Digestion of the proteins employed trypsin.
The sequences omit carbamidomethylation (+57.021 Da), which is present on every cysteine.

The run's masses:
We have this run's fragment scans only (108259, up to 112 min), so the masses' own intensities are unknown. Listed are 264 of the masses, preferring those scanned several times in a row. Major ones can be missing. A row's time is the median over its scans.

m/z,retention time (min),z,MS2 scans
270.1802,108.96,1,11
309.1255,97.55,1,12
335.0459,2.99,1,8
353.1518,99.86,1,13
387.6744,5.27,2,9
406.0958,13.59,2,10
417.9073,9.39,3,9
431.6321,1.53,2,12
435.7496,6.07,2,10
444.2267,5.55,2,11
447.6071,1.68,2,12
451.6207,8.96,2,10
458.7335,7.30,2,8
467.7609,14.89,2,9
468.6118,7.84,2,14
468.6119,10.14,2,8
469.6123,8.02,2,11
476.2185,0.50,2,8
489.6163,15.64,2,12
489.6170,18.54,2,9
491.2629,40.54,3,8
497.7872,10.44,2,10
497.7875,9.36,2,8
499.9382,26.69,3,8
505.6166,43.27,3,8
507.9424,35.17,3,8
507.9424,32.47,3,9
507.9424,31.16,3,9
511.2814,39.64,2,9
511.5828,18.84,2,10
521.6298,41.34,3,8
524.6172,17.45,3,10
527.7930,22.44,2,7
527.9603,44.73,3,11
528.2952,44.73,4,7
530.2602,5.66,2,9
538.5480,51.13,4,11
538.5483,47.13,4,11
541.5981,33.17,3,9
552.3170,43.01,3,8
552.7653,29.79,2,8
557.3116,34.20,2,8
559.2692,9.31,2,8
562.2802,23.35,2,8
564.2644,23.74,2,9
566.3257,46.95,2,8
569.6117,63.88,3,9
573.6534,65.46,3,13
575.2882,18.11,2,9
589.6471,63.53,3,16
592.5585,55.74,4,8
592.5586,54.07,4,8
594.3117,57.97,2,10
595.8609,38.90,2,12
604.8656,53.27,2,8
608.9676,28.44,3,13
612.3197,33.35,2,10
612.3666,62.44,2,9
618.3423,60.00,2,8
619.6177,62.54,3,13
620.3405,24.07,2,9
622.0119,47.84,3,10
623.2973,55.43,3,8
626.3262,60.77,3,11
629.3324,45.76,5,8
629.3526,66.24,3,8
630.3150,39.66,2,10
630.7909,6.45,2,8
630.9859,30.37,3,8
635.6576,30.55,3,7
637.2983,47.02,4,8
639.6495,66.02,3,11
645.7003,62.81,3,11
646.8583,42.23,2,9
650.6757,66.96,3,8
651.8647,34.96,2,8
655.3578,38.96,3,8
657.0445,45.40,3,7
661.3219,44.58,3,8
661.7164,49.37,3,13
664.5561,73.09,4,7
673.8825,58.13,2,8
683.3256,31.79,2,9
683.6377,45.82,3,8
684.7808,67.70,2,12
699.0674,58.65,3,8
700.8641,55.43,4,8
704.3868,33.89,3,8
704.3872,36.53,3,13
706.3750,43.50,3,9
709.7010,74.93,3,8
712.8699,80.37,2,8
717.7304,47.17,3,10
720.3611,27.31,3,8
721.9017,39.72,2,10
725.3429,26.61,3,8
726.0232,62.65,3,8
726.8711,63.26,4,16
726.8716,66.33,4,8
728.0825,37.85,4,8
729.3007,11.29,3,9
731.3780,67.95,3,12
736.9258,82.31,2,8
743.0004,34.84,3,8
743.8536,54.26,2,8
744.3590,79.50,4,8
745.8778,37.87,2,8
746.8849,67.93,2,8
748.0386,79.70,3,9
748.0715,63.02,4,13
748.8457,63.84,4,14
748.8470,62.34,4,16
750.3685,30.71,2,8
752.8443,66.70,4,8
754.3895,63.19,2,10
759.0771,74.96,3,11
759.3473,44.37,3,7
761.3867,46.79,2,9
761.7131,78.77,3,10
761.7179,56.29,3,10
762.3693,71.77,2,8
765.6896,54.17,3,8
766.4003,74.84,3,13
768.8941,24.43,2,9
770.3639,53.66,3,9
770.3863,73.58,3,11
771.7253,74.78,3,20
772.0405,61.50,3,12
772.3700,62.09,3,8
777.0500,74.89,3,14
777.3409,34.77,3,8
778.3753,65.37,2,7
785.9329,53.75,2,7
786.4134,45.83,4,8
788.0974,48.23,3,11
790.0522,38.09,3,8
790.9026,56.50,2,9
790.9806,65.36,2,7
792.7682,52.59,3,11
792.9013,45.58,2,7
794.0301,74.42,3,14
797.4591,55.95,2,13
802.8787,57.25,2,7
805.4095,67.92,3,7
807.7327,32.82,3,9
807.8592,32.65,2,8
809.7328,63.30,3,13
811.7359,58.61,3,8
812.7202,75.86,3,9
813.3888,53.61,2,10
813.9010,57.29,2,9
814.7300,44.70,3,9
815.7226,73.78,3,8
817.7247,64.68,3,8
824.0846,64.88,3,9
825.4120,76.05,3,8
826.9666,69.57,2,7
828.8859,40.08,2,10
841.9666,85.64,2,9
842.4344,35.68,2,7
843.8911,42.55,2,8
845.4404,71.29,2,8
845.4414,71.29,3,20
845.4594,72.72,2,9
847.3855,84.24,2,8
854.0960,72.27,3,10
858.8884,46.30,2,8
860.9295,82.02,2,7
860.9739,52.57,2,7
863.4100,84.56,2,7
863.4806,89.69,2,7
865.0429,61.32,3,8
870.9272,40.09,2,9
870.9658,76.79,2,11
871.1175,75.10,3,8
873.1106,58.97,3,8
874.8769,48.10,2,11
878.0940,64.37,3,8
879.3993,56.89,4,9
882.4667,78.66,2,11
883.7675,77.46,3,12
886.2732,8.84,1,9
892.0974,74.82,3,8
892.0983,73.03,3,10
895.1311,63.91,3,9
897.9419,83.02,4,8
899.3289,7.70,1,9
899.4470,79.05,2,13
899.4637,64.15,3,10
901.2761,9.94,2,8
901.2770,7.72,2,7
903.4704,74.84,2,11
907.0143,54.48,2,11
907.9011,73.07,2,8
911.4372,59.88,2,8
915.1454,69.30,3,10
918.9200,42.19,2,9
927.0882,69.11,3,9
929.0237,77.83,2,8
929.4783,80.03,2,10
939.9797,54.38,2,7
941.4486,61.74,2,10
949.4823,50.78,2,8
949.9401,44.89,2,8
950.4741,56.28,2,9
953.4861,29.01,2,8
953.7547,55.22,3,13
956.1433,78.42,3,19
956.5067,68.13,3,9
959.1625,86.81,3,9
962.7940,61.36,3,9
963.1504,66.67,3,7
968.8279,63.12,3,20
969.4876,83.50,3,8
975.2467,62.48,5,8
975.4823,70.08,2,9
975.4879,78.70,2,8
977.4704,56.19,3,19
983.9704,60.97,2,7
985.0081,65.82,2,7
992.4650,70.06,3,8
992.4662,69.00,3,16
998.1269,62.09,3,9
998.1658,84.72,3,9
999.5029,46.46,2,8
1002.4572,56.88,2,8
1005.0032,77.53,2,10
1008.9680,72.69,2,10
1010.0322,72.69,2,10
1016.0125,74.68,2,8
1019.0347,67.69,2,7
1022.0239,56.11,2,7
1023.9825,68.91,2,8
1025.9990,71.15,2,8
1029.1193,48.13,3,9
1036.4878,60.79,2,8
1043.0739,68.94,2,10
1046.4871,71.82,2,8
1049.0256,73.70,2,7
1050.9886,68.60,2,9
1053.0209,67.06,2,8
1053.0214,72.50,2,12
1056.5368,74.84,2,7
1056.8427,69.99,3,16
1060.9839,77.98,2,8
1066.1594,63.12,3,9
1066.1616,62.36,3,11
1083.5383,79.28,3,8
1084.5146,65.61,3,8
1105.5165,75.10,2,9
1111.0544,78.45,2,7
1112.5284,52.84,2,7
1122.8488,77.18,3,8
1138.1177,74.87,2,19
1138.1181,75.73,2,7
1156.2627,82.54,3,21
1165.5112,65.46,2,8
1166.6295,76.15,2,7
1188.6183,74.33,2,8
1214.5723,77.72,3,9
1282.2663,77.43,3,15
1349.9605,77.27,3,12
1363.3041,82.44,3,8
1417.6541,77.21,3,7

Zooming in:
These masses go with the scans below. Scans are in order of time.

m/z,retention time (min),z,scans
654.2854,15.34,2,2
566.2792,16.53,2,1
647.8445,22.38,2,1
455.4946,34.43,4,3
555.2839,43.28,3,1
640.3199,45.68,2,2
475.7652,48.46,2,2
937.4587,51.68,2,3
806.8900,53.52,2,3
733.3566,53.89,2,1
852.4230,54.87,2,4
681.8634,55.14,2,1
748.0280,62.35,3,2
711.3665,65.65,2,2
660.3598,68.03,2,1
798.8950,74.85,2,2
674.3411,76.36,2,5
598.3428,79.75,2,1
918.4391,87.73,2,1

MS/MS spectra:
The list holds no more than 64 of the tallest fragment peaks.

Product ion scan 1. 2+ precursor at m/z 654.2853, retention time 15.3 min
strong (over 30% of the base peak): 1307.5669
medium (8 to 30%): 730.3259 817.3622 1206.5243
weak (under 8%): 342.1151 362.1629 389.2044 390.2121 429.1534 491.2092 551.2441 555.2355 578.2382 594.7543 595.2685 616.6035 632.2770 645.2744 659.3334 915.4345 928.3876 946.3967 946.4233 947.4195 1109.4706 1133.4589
Putative peptide: TPYESPEDVDR
Match probability: 99%
Competing matches: n/a
Peak identities: b3 at 362.1629, y3 at 389.2044, b4 at 491.2092, y9++ at 555.2355, b5 at 578.2382, y10-H2O++ at 594.7543, precursor-H2O++ at 645.2744, y6 at 730.3259, y7 at 817.3622, y8-H2O at 928.3876, y8 at 946.4233, y8 13C at 947.4195, y9 at 1109.4706, b10 at 1133.4589, y10 at 1206.5243, precursor at 1307.5669

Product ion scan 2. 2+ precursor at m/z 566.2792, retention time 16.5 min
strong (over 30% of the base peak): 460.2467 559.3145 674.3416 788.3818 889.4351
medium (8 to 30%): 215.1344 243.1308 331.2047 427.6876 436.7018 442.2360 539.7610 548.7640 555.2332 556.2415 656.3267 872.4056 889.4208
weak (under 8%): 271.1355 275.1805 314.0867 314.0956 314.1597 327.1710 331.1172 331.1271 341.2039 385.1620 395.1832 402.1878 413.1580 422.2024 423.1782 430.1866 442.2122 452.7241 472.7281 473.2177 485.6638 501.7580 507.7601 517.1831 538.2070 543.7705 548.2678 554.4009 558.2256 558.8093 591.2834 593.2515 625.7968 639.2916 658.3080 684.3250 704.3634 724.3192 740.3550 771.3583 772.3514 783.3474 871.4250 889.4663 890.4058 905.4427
Putative peptide: EITNDVEGVR
Match probability: 99%
Competing matches: n/a
Peak identities: a2 at 215.1344, b2 at 243.1308, y3 at 331.2047, internal TNDV at 430.1866, y8-NH3++ at 436.7018, y4-H2O at 442.2360, y4 at 460.2467, y9++ at 501.7580, b5-H2O at 555.2332, y5 at 559.3145, y6-H2O at 656.3267, y6 at 674.3416, y7-NH3 at 771.3583, b7-H2O at 783.3474, y7 at 788.3818, y8-H2O at 871.4250, y8-NH3 at 872.4056, y8 at 889.4351

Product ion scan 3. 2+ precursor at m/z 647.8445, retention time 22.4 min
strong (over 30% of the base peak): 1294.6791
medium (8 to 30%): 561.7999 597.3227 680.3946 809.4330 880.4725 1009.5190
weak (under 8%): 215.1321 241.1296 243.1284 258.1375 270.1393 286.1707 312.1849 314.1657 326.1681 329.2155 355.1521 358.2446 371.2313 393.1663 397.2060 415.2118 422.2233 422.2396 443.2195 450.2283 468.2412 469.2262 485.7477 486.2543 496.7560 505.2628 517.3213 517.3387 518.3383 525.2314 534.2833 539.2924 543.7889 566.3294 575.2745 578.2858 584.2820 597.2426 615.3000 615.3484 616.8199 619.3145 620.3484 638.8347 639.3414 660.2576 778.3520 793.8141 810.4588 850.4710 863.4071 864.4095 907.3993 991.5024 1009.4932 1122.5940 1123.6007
Putative peptide: TALEAEYEKIK
Match probability: 99%
Competing matches: n/a
Peak identities: b3 at 286.1707, b4-H2O at 397.2060, b4 at 415.2118, b5-H2O at 468.2412, b5 at 486.2543, y8-NH3++ at 496.7560, y8++ at 505.2628, y4 at 517.3387, y9++ at 561.7999, y10++ at 597.3227, b6 at 615.3000, precursor-H2O++ at 638.8347, precursor-NH3++ at 639.3414, y5 at 680.3946, b7 at 778.3520, y6 at 809.4330, y7 at 880.4725, b8 at 907.3993, y8-H2O at 991.5024, y8 at 1009.5190, y9 at 1122.5940, precursor at 1294.6791

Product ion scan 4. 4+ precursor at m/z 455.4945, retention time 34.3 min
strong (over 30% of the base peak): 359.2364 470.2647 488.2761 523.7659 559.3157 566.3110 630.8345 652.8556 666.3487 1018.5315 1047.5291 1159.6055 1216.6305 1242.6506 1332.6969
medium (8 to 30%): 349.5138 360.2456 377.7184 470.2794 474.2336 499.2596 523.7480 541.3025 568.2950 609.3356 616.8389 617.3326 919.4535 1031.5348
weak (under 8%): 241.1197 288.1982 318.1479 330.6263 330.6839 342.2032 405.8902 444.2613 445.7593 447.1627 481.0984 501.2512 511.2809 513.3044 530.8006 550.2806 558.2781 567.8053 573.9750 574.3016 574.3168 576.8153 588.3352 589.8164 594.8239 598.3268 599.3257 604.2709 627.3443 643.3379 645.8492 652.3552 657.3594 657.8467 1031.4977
Putative peptide: VNRIDRYELTAEALR
Match probability: 99%
Competing matches: n/a
Peak identities: y2 at 288.1982, y6++ at 330.6839, b8+++ at 349.5138, y3 at 359.2364, b6++ at 377.7184, y4-H2O at 470.2647, y4 at 488.2761, internal NRID at 499.2596, b8++ at 523.7659, y5-H2O at 541.3025, y5 at 559.3157, y14+++ at 573.9750, b5 at 598.3268, b10++ at 630.8345, y6-NH3 at 643.3379, b11-NH3++ at 657.8467, b11++ at 666.3487, y9-H2O at 1047.5291, b9 at 1159.6055, b10-H2O at 1242.6506

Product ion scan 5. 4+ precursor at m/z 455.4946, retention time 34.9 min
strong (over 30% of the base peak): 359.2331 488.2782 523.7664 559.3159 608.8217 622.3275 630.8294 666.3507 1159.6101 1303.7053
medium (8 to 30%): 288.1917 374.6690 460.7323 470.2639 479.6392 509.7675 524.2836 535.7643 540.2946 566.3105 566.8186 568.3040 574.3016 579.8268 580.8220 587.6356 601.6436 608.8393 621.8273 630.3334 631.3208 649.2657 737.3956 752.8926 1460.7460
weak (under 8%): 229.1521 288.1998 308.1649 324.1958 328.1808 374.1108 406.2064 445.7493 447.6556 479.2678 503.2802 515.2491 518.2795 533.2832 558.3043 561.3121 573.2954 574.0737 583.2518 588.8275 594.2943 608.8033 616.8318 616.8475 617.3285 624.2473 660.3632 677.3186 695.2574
The same precursor as scan 4. Recurring here: scan 4's b8++, b9, b10++, b11++, y2, y3, y4 and y5.
Putative peptide: VNRIDRYELTAEALR
Match probability: 99%
Competing matches: n/a
Peak identities: y2 at 288.1998, y3 at 359.2331, y4-H2O at 470.2639, y4 at 488.2782, b8-NH3++ at 515.2491, b8++ at 523.7664, y9++ at 533.2832, y5 at 559.3159, b10-H2O++ at 621.8273, b10-NH3++ at 622.3275, b10++ at 630.8294, y6 at 660.3632, b11++ at 666.3507, b6-NH3 at 737.3956, b9 at 1159.6101, b12 at 1460.7460

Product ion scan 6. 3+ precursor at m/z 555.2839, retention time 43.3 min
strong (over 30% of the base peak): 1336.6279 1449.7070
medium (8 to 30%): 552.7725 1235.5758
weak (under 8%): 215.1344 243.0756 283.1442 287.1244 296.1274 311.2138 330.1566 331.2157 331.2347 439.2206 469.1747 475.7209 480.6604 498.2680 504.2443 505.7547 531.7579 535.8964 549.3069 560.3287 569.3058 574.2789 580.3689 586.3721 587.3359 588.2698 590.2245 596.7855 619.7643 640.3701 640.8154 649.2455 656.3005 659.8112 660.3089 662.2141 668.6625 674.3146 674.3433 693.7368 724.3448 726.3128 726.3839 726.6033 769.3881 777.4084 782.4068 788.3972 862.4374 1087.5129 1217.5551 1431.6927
Putative peptide: TILTMPETMSVERR
Match probability: 98%
Competing matches: n/a
Peak identities: b2 at 215.1344, y2 at 331.2157, y8++ at 504.2443, y9++ at 552.7725, y11-H2O++ at 659.8112, y11-NH3++ at 660.3089, y6 at 777.4084, b10-H2O at 1087.5129, y10-H2O at 1217.5551, y10 at 1235.5758, y11 at 1336.6279, y12-H2O at 1431.6927, y12 at 1449.7070

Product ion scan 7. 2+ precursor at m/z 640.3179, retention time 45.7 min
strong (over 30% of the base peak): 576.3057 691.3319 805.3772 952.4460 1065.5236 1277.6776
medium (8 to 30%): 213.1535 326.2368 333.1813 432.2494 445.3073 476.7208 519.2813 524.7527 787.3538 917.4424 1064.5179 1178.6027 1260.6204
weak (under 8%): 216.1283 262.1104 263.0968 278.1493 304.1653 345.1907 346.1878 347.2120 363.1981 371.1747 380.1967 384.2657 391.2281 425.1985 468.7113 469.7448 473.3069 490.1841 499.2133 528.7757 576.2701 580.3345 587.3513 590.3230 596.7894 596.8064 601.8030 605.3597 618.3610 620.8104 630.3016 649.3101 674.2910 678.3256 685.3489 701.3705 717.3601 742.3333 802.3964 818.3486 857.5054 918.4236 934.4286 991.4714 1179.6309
Putative peptide: SKFDTYFLMK
Match probability: 80%
Competing matches: something unlisted, probability 20%
Peak identities: y2 at 278.1493, b3-H2O at 345.1907, b3 at 363.1981, y9++ at 596.8064, y5 at 701.3705, b6 at 742.3333, y7 at 917.4424, y8 at 1064.5179

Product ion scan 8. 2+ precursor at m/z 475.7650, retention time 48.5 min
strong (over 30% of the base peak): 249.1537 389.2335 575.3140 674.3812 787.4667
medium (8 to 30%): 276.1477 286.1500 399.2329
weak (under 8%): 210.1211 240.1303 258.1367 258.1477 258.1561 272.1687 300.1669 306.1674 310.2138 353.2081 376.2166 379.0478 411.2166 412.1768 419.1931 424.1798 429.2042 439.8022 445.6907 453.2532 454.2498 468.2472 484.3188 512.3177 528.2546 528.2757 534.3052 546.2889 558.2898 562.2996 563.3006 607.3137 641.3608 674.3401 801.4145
Putative peptide: YLVWLEK
Match probability: 75%
Competing matches: something unlisted, probability 25%
Peak identities: a2 at 249.1537, y2-H2O at 258.1477, internal VW-CO at 258.1561, y2 at 276.1477, internal VW at 286.1500, internal WL at 300.1669, b3 at 376.2166, y3 at 389.2335, internal LVW at 399.2329, internal LVWL at 512.3177, internal VWLE at 528.2757, a4 at 534.3052, y4-NH3 at 558.2898, b4 at 562.2996, y4 at 575.3140, y5 at 674.3812, y6 at 787.4667

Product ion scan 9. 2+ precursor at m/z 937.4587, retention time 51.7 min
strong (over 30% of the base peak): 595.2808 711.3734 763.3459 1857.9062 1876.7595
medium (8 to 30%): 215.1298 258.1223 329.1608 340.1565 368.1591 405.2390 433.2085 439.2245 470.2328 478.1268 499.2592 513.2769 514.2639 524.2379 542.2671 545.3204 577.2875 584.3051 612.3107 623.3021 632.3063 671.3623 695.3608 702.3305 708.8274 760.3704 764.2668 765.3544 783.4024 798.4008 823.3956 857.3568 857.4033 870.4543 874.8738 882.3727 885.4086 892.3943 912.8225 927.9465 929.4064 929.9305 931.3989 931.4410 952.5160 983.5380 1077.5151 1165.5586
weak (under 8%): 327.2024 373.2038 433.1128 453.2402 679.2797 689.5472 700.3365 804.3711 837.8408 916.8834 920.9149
Putative peptide: AANAGGVAVSALEMAQNSGR
Match probability: 90%
Competing matches: n/a
Peak identities: internal GVAV at 327.2024, b5-NH3 at 368.1591, y4 at 433.2085, b7-NH3 at 524.2379, b8-NH3 at 595.2808, b8 at 612.3107, y12-NH3++ at 623.3021, y6 at 632.3063, b9 at 711.3734, y7 at 763.3459, y16-NH3++ at 765.3544, b10 at 798.4008, y18-H2O++ at 857.4033, y8 at 892.3943

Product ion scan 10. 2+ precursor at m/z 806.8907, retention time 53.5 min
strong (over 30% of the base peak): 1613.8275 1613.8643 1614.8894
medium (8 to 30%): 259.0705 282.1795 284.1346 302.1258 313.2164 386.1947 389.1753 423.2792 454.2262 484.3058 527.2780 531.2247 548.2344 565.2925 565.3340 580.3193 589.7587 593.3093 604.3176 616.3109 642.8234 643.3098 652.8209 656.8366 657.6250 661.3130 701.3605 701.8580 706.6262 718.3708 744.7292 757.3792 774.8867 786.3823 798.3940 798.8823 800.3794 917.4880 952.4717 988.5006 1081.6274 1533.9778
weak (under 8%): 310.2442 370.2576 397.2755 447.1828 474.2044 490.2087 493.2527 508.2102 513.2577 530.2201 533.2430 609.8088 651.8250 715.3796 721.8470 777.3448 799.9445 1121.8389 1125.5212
Putative peptide: GIM(ox)ETIYANISDAAK
Match probability: 90%
Competing matches: n/a
Peak identities: y4-H2O at 386.1947, b4 at 447.1828, b5-H2O at 530.2201, b5 at 548.2344, y6 at 604.3176, b6-H2O at 643.3098, b6 at 661.3130, y7 at 718.3708, y13++ at 721.8470, precursor-NH3++ at 798.3940, y9 at 952.4717

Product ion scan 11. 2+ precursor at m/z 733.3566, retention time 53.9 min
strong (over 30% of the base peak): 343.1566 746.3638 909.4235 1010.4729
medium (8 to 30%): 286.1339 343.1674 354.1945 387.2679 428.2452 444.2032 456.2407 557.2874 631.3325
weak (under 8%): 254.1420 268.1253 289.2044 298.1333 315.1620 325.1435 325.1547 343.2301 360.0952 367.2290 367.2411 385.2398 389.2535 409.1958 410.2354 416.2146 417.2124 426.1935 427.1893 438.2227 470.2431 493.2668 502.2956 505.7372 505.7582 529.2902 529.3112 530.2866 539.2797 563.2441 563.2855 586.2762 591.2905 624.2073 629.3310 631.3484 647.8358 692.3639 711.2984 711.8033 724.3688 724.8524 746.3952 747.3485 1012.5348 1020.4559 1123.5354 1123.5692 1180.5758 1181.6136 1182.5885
Putative peptide: GDLGITYDEDVLR
Match probability: 99%
Competing matches: n/a
Peak identities: b3-H2O at 268.1253, b3 at 286.1339, a4 at 315.1620, b4-H2O at 325.1435, b4 at 343.1566, internal LGIT at 385.2398, y3 at 387.2679, a5 at 428.2452, b5 at 456.2407, y4 at 502.2956, y8++ at 505.7372, a6 at 529.2902, b6-H2O at 539.2797, b6 at 557.2874, y5 at 631.3325, precursor-NH3++ at 724.8524, y6 at 746.3638, y7 at 909.4235, y8 at 1010.4729, y9 at 1123.5692, y10 at 1180.5758

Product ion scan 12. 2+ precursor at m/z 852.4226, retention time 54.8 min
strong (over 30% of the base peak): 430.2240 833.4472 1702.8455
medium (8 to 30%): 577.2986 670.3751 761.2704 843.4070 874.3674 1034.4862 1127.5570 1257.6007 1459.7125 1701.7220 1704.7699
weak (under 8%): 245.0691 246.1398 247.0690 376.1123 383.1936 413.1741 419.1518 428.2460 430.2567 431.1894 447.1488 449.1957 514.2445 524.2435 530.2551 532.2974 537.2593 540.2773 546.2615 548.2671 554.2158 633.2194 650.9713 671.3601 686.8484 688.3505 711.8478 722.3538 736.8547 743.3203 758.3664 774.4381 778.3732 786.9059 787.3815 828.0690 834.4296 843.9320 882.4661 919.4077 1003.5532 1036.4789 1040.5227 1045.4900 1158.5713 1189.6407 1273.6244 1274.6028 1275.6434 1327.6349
Putative peptide: ELIKGEPDASSFPSGGL
Match probability: 80%
Competing matches: something unlisted, probability 20%
Peak identities: internal IKGE at 428.2460, y5 at 430.2240, y6 at 577.2986, b6 at 670.3751, y15-H2O++ at 722.3538, b15++ at 758.3664, b16-NH3++ at 778.3732, precursor-H2O++ at 843.4070, b8 at 882.4661, y10-H2O at 919.4077, y11 at 1034.4862, b10 at 1040.5227, b11 at 1127.5570, b12-NH3 at 1257.6007, b12 at 1274.6028

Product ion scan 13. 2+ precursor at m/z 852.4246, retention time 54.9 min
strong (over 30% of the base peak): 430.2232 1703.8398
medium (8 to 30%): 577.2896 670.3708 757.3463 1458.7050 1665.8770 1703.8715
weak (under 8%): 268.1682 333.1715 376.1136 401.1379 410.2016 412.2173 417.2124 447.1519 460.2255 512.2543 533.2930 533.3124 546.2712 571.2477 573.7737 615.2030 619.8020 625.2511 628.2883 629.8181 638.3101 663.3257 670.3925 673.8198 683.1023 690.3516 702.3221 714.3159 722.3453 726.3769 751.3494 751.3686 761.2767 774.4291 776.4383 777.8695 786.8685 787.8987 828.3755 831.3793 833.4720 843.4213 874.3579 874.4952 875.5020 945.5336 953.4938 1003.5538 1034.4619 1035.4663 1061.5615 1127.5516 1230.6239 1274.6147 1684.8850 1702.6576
Putative peptide: ELIKGEPDASSFPSGGL
Match probability: 99%
Competing matches: n/a
Peak identities: y4 at 333.1715, y5-H2O at 412.2173, y5 at 430.2232, b10-NH3++ at 512.2543, y6 at 577.2896, b6 at 670.3708, y15-H2O++ at 722.3453, y8 at 751.3686, b16-H2O++ at 777.8695, b16++ at 786.8685, y16++ at 787.8987, precursor-H2O++ at 843.4213, b9 at 953.4938, y11 at 1034.4619, b11 at 1127.5516, b12 at 1274.6147, b14 at 1458.7050, precursor at 1703.8398

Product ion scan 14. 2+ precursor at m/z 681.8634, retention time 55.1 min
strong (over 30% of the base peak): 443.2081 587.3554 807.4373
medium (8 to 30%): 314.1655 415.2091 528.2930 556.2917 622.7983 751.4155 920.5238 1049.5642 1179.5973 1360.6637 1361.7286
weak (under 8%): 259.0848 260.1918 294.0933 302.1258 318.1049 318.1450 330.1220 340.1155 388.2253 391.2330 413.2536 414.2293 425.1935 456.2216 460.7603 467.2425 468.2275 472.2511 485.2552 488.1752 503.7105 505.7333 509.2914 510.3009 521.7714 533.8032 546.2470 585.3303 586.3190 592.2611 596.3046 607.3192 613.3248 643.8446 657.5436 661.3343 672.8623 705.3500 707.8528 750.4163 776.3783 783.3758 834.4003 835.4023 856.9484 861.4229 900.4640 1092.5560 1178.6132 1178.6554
Putative peptide: LAEEIGYPVMIK
Match probability: 99%
Competing matches: n/a
Peak identities: y2 at 260.1918, b3 at 314.1655, internal GYP at 318.1450, y3 at 391.2330, b4-H2O at 425.1935, b4 at 443.2081, y8++ at 460.7603, b5 at 556.2917, y5 at 587.3554, b6 at 613.3248, precursor-H2O++ at 672.8623, y6 at 750.4163, b7 at 776.3783, y7 at 807.4373, y8 at 920.5238, y9 at 1049.5642, y10 at 1178.6132

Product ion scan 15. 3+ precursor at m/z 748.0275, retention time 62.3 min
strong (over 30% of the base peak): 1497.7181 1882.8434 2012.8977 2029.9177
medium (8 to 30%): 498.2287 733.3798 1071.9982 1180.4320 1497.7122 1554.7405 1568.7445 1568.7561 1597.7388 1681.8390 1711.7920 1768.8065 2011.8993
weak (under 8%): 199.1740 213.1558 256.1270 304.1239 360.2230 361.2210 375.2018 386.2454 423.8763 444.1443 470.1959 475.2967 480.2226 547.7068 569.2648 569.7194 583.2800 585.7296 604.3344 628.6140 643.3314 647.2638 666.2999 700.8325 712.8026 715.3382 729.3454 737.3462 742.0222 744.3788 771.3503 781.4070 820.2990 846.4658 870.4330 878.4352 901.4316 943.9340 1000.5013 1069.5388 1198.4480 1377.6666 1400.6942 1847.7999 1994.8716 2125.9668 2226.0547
Putative peptide: VIFNGNGYTDEWIEEATKR
Match probability: 99%
Competing matches: n/a
Peak identities: b2 at 213.1558, b3 at 360.2230, internal IFN at 375.2018, y3-H2O at 386.2454, y4 at 475.2967, y5 at 604.3344, y6 at 733.3798, precursor-H2O+++ at 742.0222, y7 at 846.4658, y18++ at 1071.9982, y11 at 1377.6666, y13 at 1597.7388, y14 at 1711.7920, y15 at 1768.8065, y16 at 1882.8434, y17-H2O at 2011.8993, y17-NH3 at 2012.8977, y17 at 2029.9177, y18-NH3 at 2125.9668

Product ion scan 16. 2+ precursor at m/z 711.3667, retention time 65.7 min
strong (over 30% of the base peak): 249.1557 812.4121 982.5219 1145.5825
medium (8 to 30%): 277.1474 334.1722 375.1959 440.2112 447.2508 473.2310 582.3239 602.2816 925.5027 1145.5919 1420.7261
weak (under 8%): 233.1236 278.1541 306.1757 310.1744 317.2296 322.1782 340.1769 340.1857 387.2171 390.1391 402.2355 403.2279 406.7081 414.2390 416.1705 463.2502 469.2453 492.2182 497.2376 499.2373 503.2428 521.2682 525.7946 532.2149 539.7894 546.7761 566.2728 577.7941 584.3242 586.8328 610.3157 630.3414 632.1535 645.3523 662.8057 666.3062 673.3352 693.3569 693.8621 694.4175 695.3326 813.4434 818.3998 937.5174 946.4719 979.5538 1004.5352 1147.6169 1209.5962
Putative peptide: YLYGLPIEYYK
Match probability: 99%
Competing matches: n/a
Peak identities: a2 at 249.1557, b2 at 277.1474, y2 at 310.1744, internal LYG at 334.1722, internal PIE at 340.1857, y6++ at 406.7081, b3 at 440.2112, y7++ at 463.2502, y3 at 473.2310, b4 at 497.2376, internal PIEY at 503.2428, a5 at 582.3239, y4 at 602.2816, b5 at 610.3157, internal PIEYY at 666.3062, y6 at 812.4121, y7 at 925.5027, y8 at 982.5219, y9 at 1145.5919

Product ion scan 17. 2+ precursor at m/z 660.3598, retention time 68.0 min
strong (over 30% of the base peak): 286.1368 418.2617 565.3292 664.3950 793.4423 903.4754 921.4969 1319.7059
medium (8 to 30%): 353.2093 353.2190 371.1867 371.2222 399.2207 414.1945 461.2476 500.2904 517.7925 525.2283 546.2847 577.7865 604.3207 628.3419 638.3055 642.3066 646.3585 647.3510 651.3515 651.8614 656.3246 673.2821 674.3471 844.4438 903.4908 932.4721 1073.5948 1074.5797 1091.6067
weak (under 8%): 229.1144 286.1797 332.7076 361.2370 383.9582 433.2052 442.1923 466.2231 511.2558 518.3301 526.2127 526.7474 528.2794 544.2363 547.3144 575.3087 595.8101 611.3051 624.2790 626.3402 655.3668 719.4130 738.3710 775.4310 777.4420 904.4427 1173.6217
Putative peptide: LDGLQEVFGLTK
Match probability: 99%
Competing matches: n/a
Peak identities: b2 at 229.1144, b3 at 286.1368, y6++ at 332.7076, y3 at 361.2370, internal LQE at 371.1867, b4 at 399.2207, internal DGLQ at 414.1945, y4 at 418.2617, internal EVFG at 433.2052, y8++ at 461.2476, y9++ at 517.7925, y5-H2O at 547.3144, y5 at 565.3292, b6-H2O at 638.3055, precursor-H2O++ at 651.3515, precursor-NH3++ at 651.8614, b6 at 656.3246, y6 at 664.3950, b7-NH3 at 738.3710, y7-H2O at 775.4310, y7 at 793.4423, y8-H2O at 903.4908, y8 at 921.4969, y10-H2O at 1073.5948, y10-NH3 at 1074.5797, y10 at 1091.6067, b11 at 1173.6217, precursor at 1319.7059

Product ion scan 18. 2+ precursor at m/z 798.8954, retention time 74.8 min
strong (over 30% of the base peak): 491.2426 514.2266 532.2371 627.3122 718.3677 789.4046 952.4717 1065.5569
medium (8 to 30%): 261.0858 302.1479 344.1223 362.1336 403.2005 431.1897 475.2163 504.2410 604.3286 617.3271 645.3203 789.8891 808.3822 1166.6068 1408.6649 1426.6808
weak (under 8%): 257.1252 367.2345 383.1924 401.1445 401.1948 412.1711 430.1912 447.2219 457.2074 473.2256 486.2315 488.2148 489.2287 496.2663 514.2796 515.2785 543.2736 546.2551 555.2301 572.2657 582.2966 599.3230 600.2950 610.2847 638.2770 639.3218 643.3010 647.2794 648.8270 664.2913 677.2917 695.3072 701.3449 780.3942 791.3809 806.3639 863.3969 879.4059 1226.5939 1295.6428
Compared with scan 10, this peptide measures about 15.99 Da lighter. The peaks in common include scan 10's y6, y7 and y9. Shifted by that mass: scan 10's b4 to 431.1897, b5 to 532.2371, b6 to 645.3203.
Putative peptide: GIMETIYANISDAAK
Match probability: 99%
Competing matches: n/a
Peak identities: b3 at 302.1479, internal MET-H2O at 344.1223, internal MET at 362.1336, a4 at 403.2005, internal NISD at 430.1912, b4 at 431.1897, y5-H2O at 473.2256, internal IMET at 475.2163, y5 at 491.2426, b5-H2O at 514.2266, b5 at 532.2371, y6 at 604.3286, a6 at 617.3271, b6-H2O at 627.3122, y12-H2O++ at 639.3218, b6 at 645.3203, y7-NH3 at 701.3449, y7 at 718.3677, a7 at 780.3942, y8 at 789.4046, precursor-H2O++ at 789.8891, b7 at 808.3822, b8 at 879.4059, y9 at 952.4717, y10 at 1065.5569, y11 at 1166.6068, y12 at 1295.6428, y13-H2O at 1408.6649, y13 at 1426.6808

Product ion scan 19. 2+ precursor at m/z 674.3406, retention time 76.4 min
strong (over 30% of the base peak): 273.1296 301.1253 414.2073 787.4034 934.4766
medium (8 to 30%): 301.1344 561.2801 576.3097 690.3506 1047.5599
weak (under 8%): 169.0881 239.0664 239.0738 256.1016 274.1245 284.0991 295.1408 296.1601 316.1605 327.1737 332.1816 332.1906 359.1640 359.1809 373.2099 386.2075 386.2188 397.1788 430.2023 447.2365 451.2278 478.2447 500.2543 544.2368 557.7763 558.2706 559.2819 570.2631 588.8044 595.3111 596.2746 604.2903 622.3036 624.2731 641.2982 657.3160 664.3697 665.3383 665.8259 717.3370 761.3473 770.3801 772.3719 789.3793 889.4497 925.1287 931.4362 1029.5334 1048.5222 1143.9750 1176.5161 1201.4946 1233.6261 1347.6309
Putative peptide: NWLFPNPFNAK
Match probability: 99%
Competing matches: n/a
Peak identities: a2 at 273.1296, b2-NH3 at 284.0991, b2 at 301.1253, y3 at 332.1906, a3 at 386.2188, b3-NH3 at 397.1788, b3 at 414.2073, internal PFNA at 430.2023, internal WLF at 447.2365, y5-NH3 at 559.2819, b4 at 561.2801, internal PNPFN at 570.2631, y5 at 576.3097, b5-NH3 at 641.2982, precursor-H2O++ at 665.3383, precursor-NH3++ at 665.8259, y6 at 690.3506, y7-NH3 at 770.3801, b6 at 772.3719, y7 at 787.4034, y8 at 934.4766, y9 at 1047.5599, y10 at 1233.6261

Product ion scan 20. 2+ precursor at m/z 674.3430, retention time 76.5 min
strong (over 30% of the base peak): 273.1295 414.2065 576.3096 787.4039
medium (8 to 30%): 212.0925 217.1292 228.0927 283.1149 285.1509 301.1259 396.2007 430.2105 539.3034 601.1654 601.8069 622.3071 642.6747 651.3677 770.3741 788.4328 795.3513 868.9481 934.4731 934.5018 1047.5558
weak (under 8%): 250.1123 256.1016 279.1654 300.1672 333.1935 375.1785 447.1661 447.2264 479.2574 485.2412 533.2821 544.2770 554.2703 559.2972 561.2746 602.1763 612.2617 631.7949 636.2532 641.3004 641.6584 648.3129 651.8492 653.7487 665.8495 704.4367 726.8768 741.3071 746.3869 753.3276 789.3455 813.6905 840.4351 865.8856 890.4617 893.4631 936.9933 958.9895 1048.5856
The same precursor as scan 19 and at about the same time. Shared peaks include scan 19's b2, b3, b4, y5, y7, y8 and y9.
Putative peptide: NWLFPNPFNAK
Match probability: 99%
Competing matches: n/a
Peak identities: a2 at 273.1295, b2-H2O at 283.1149, internal WL at 300.1672, b2 at 301.1259, b3-H2O at 396.2007, b3 at 414.2065, y4 at 479.2574, a4 at 533.2821, b4 at 561.2746, y5 at 576.3096, b5-NH3 at 641.3004, y7-NH3 at 770.3741, y7 at 787.4039, y8 at 934.4731, y9 at 1047.5558

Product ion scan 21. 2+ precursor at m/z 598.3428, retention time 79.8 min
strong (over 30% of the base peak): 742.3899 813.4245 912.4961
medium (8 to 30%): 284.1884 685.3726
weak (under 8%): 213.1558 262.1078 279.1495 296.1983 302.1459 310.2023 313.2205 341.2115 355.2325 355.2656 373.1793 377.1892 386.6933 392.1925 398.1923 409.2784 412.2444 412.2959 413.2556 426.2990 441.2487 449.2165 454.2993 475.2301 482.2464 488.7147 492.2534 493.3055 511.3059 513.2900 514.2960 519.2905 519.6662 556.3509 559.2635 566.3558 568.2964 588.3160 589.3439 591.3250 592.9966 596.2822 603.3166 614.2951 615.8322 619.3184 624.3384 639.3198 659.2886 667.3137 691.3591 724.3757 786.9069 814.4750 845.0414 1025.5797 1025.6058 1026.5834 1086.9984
Putative peptide: GLLVAGPFFFK
Match probability: 99%
Competing matches: n/a
Peak identities: internal PFF at 392.1925, y3 at 441.2487, internal GPFF at 449.2165, b5 at 454.2993, y9++ at 513.2900, y4 at 588.3160, precursor-H2O++ at 589.3439, y5 at 685.3726, y6 at 742.3899, y7 at 813.4245, y8 at 912.4961, y9 at 1025.5797, y9 13C at 1026.5834

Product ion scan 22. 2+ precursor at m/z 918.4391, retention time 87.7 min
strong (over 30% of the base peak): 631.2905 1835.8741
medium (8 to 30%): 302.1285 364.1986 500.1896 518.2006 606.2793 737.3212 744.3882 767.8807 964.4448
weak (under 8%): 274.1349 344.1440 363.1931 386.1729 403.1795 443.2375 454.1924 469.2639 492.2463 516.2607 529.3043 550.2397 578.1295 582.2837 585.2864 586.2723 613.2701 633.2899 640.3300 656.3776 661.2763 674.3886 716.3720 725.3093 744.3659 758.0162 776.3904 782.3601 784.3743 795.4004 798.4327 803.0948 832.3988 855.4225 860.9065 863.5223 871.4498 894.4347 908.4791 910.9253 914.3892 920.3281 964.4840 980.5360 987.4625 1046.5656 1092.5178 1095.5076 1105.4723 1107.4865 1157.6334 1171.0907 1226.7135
Putative peptide: SDVTDILQNLMNETSR
Match probability: 99%
Competing matches: n/a
Peak identities: a3 at 274.1349, y3 at 363.1931, b4 at 403.1795, y4 at 492.2463, b5-H2O at 500.1896, b5 at 518.2006, y5 at 606.2793, b6 at 631.2905, y6 at 737.3212, b7 at 744.3882, y13++ at 767.8807, y7-H2O at 832.3988, b8-NH3 at 855.4225, y8 at 964.4448, y9 at 1092.5178, precursor at 1835.8741

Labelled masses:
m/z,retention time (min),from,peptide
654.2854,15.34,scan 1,TPYESPEDVDR
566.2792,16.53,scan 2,EITNDVEGVR
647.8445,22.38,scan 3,TALEAEYEKIK
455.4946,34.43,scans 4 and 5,VNRIDRYELTAEALR
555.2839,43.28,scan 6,TILTMPETMSVERR
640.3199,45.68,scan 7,SKFDTYFLMK (uncertain)
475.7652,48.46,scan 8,YLVWLEK (uncertain)
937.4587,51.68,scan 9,AANAGGVAVSALEMAQNSGR
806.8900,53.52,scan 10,GIM(ox)ETIYANISDAAK
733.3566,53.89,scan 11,GDLGITYDEDVLR
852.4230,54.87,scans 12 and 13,ELIKGEPDASSFPSGGL
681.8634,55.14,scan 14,LAEEIGYPVMIK
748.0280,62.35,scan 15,VIFNGNGYTDEWIEEATKR
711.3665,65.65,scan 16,YLYGLPIEYYK
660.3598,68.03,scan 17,LDGLQEVFGLTK
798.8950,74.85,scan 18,GIMETIYANISDAAK
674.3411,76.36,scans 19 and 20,NWLFPNPFNAK
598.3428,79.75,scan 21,GLLVAGPFFFK
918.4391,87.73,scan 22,SDVTDILQNLMNETSR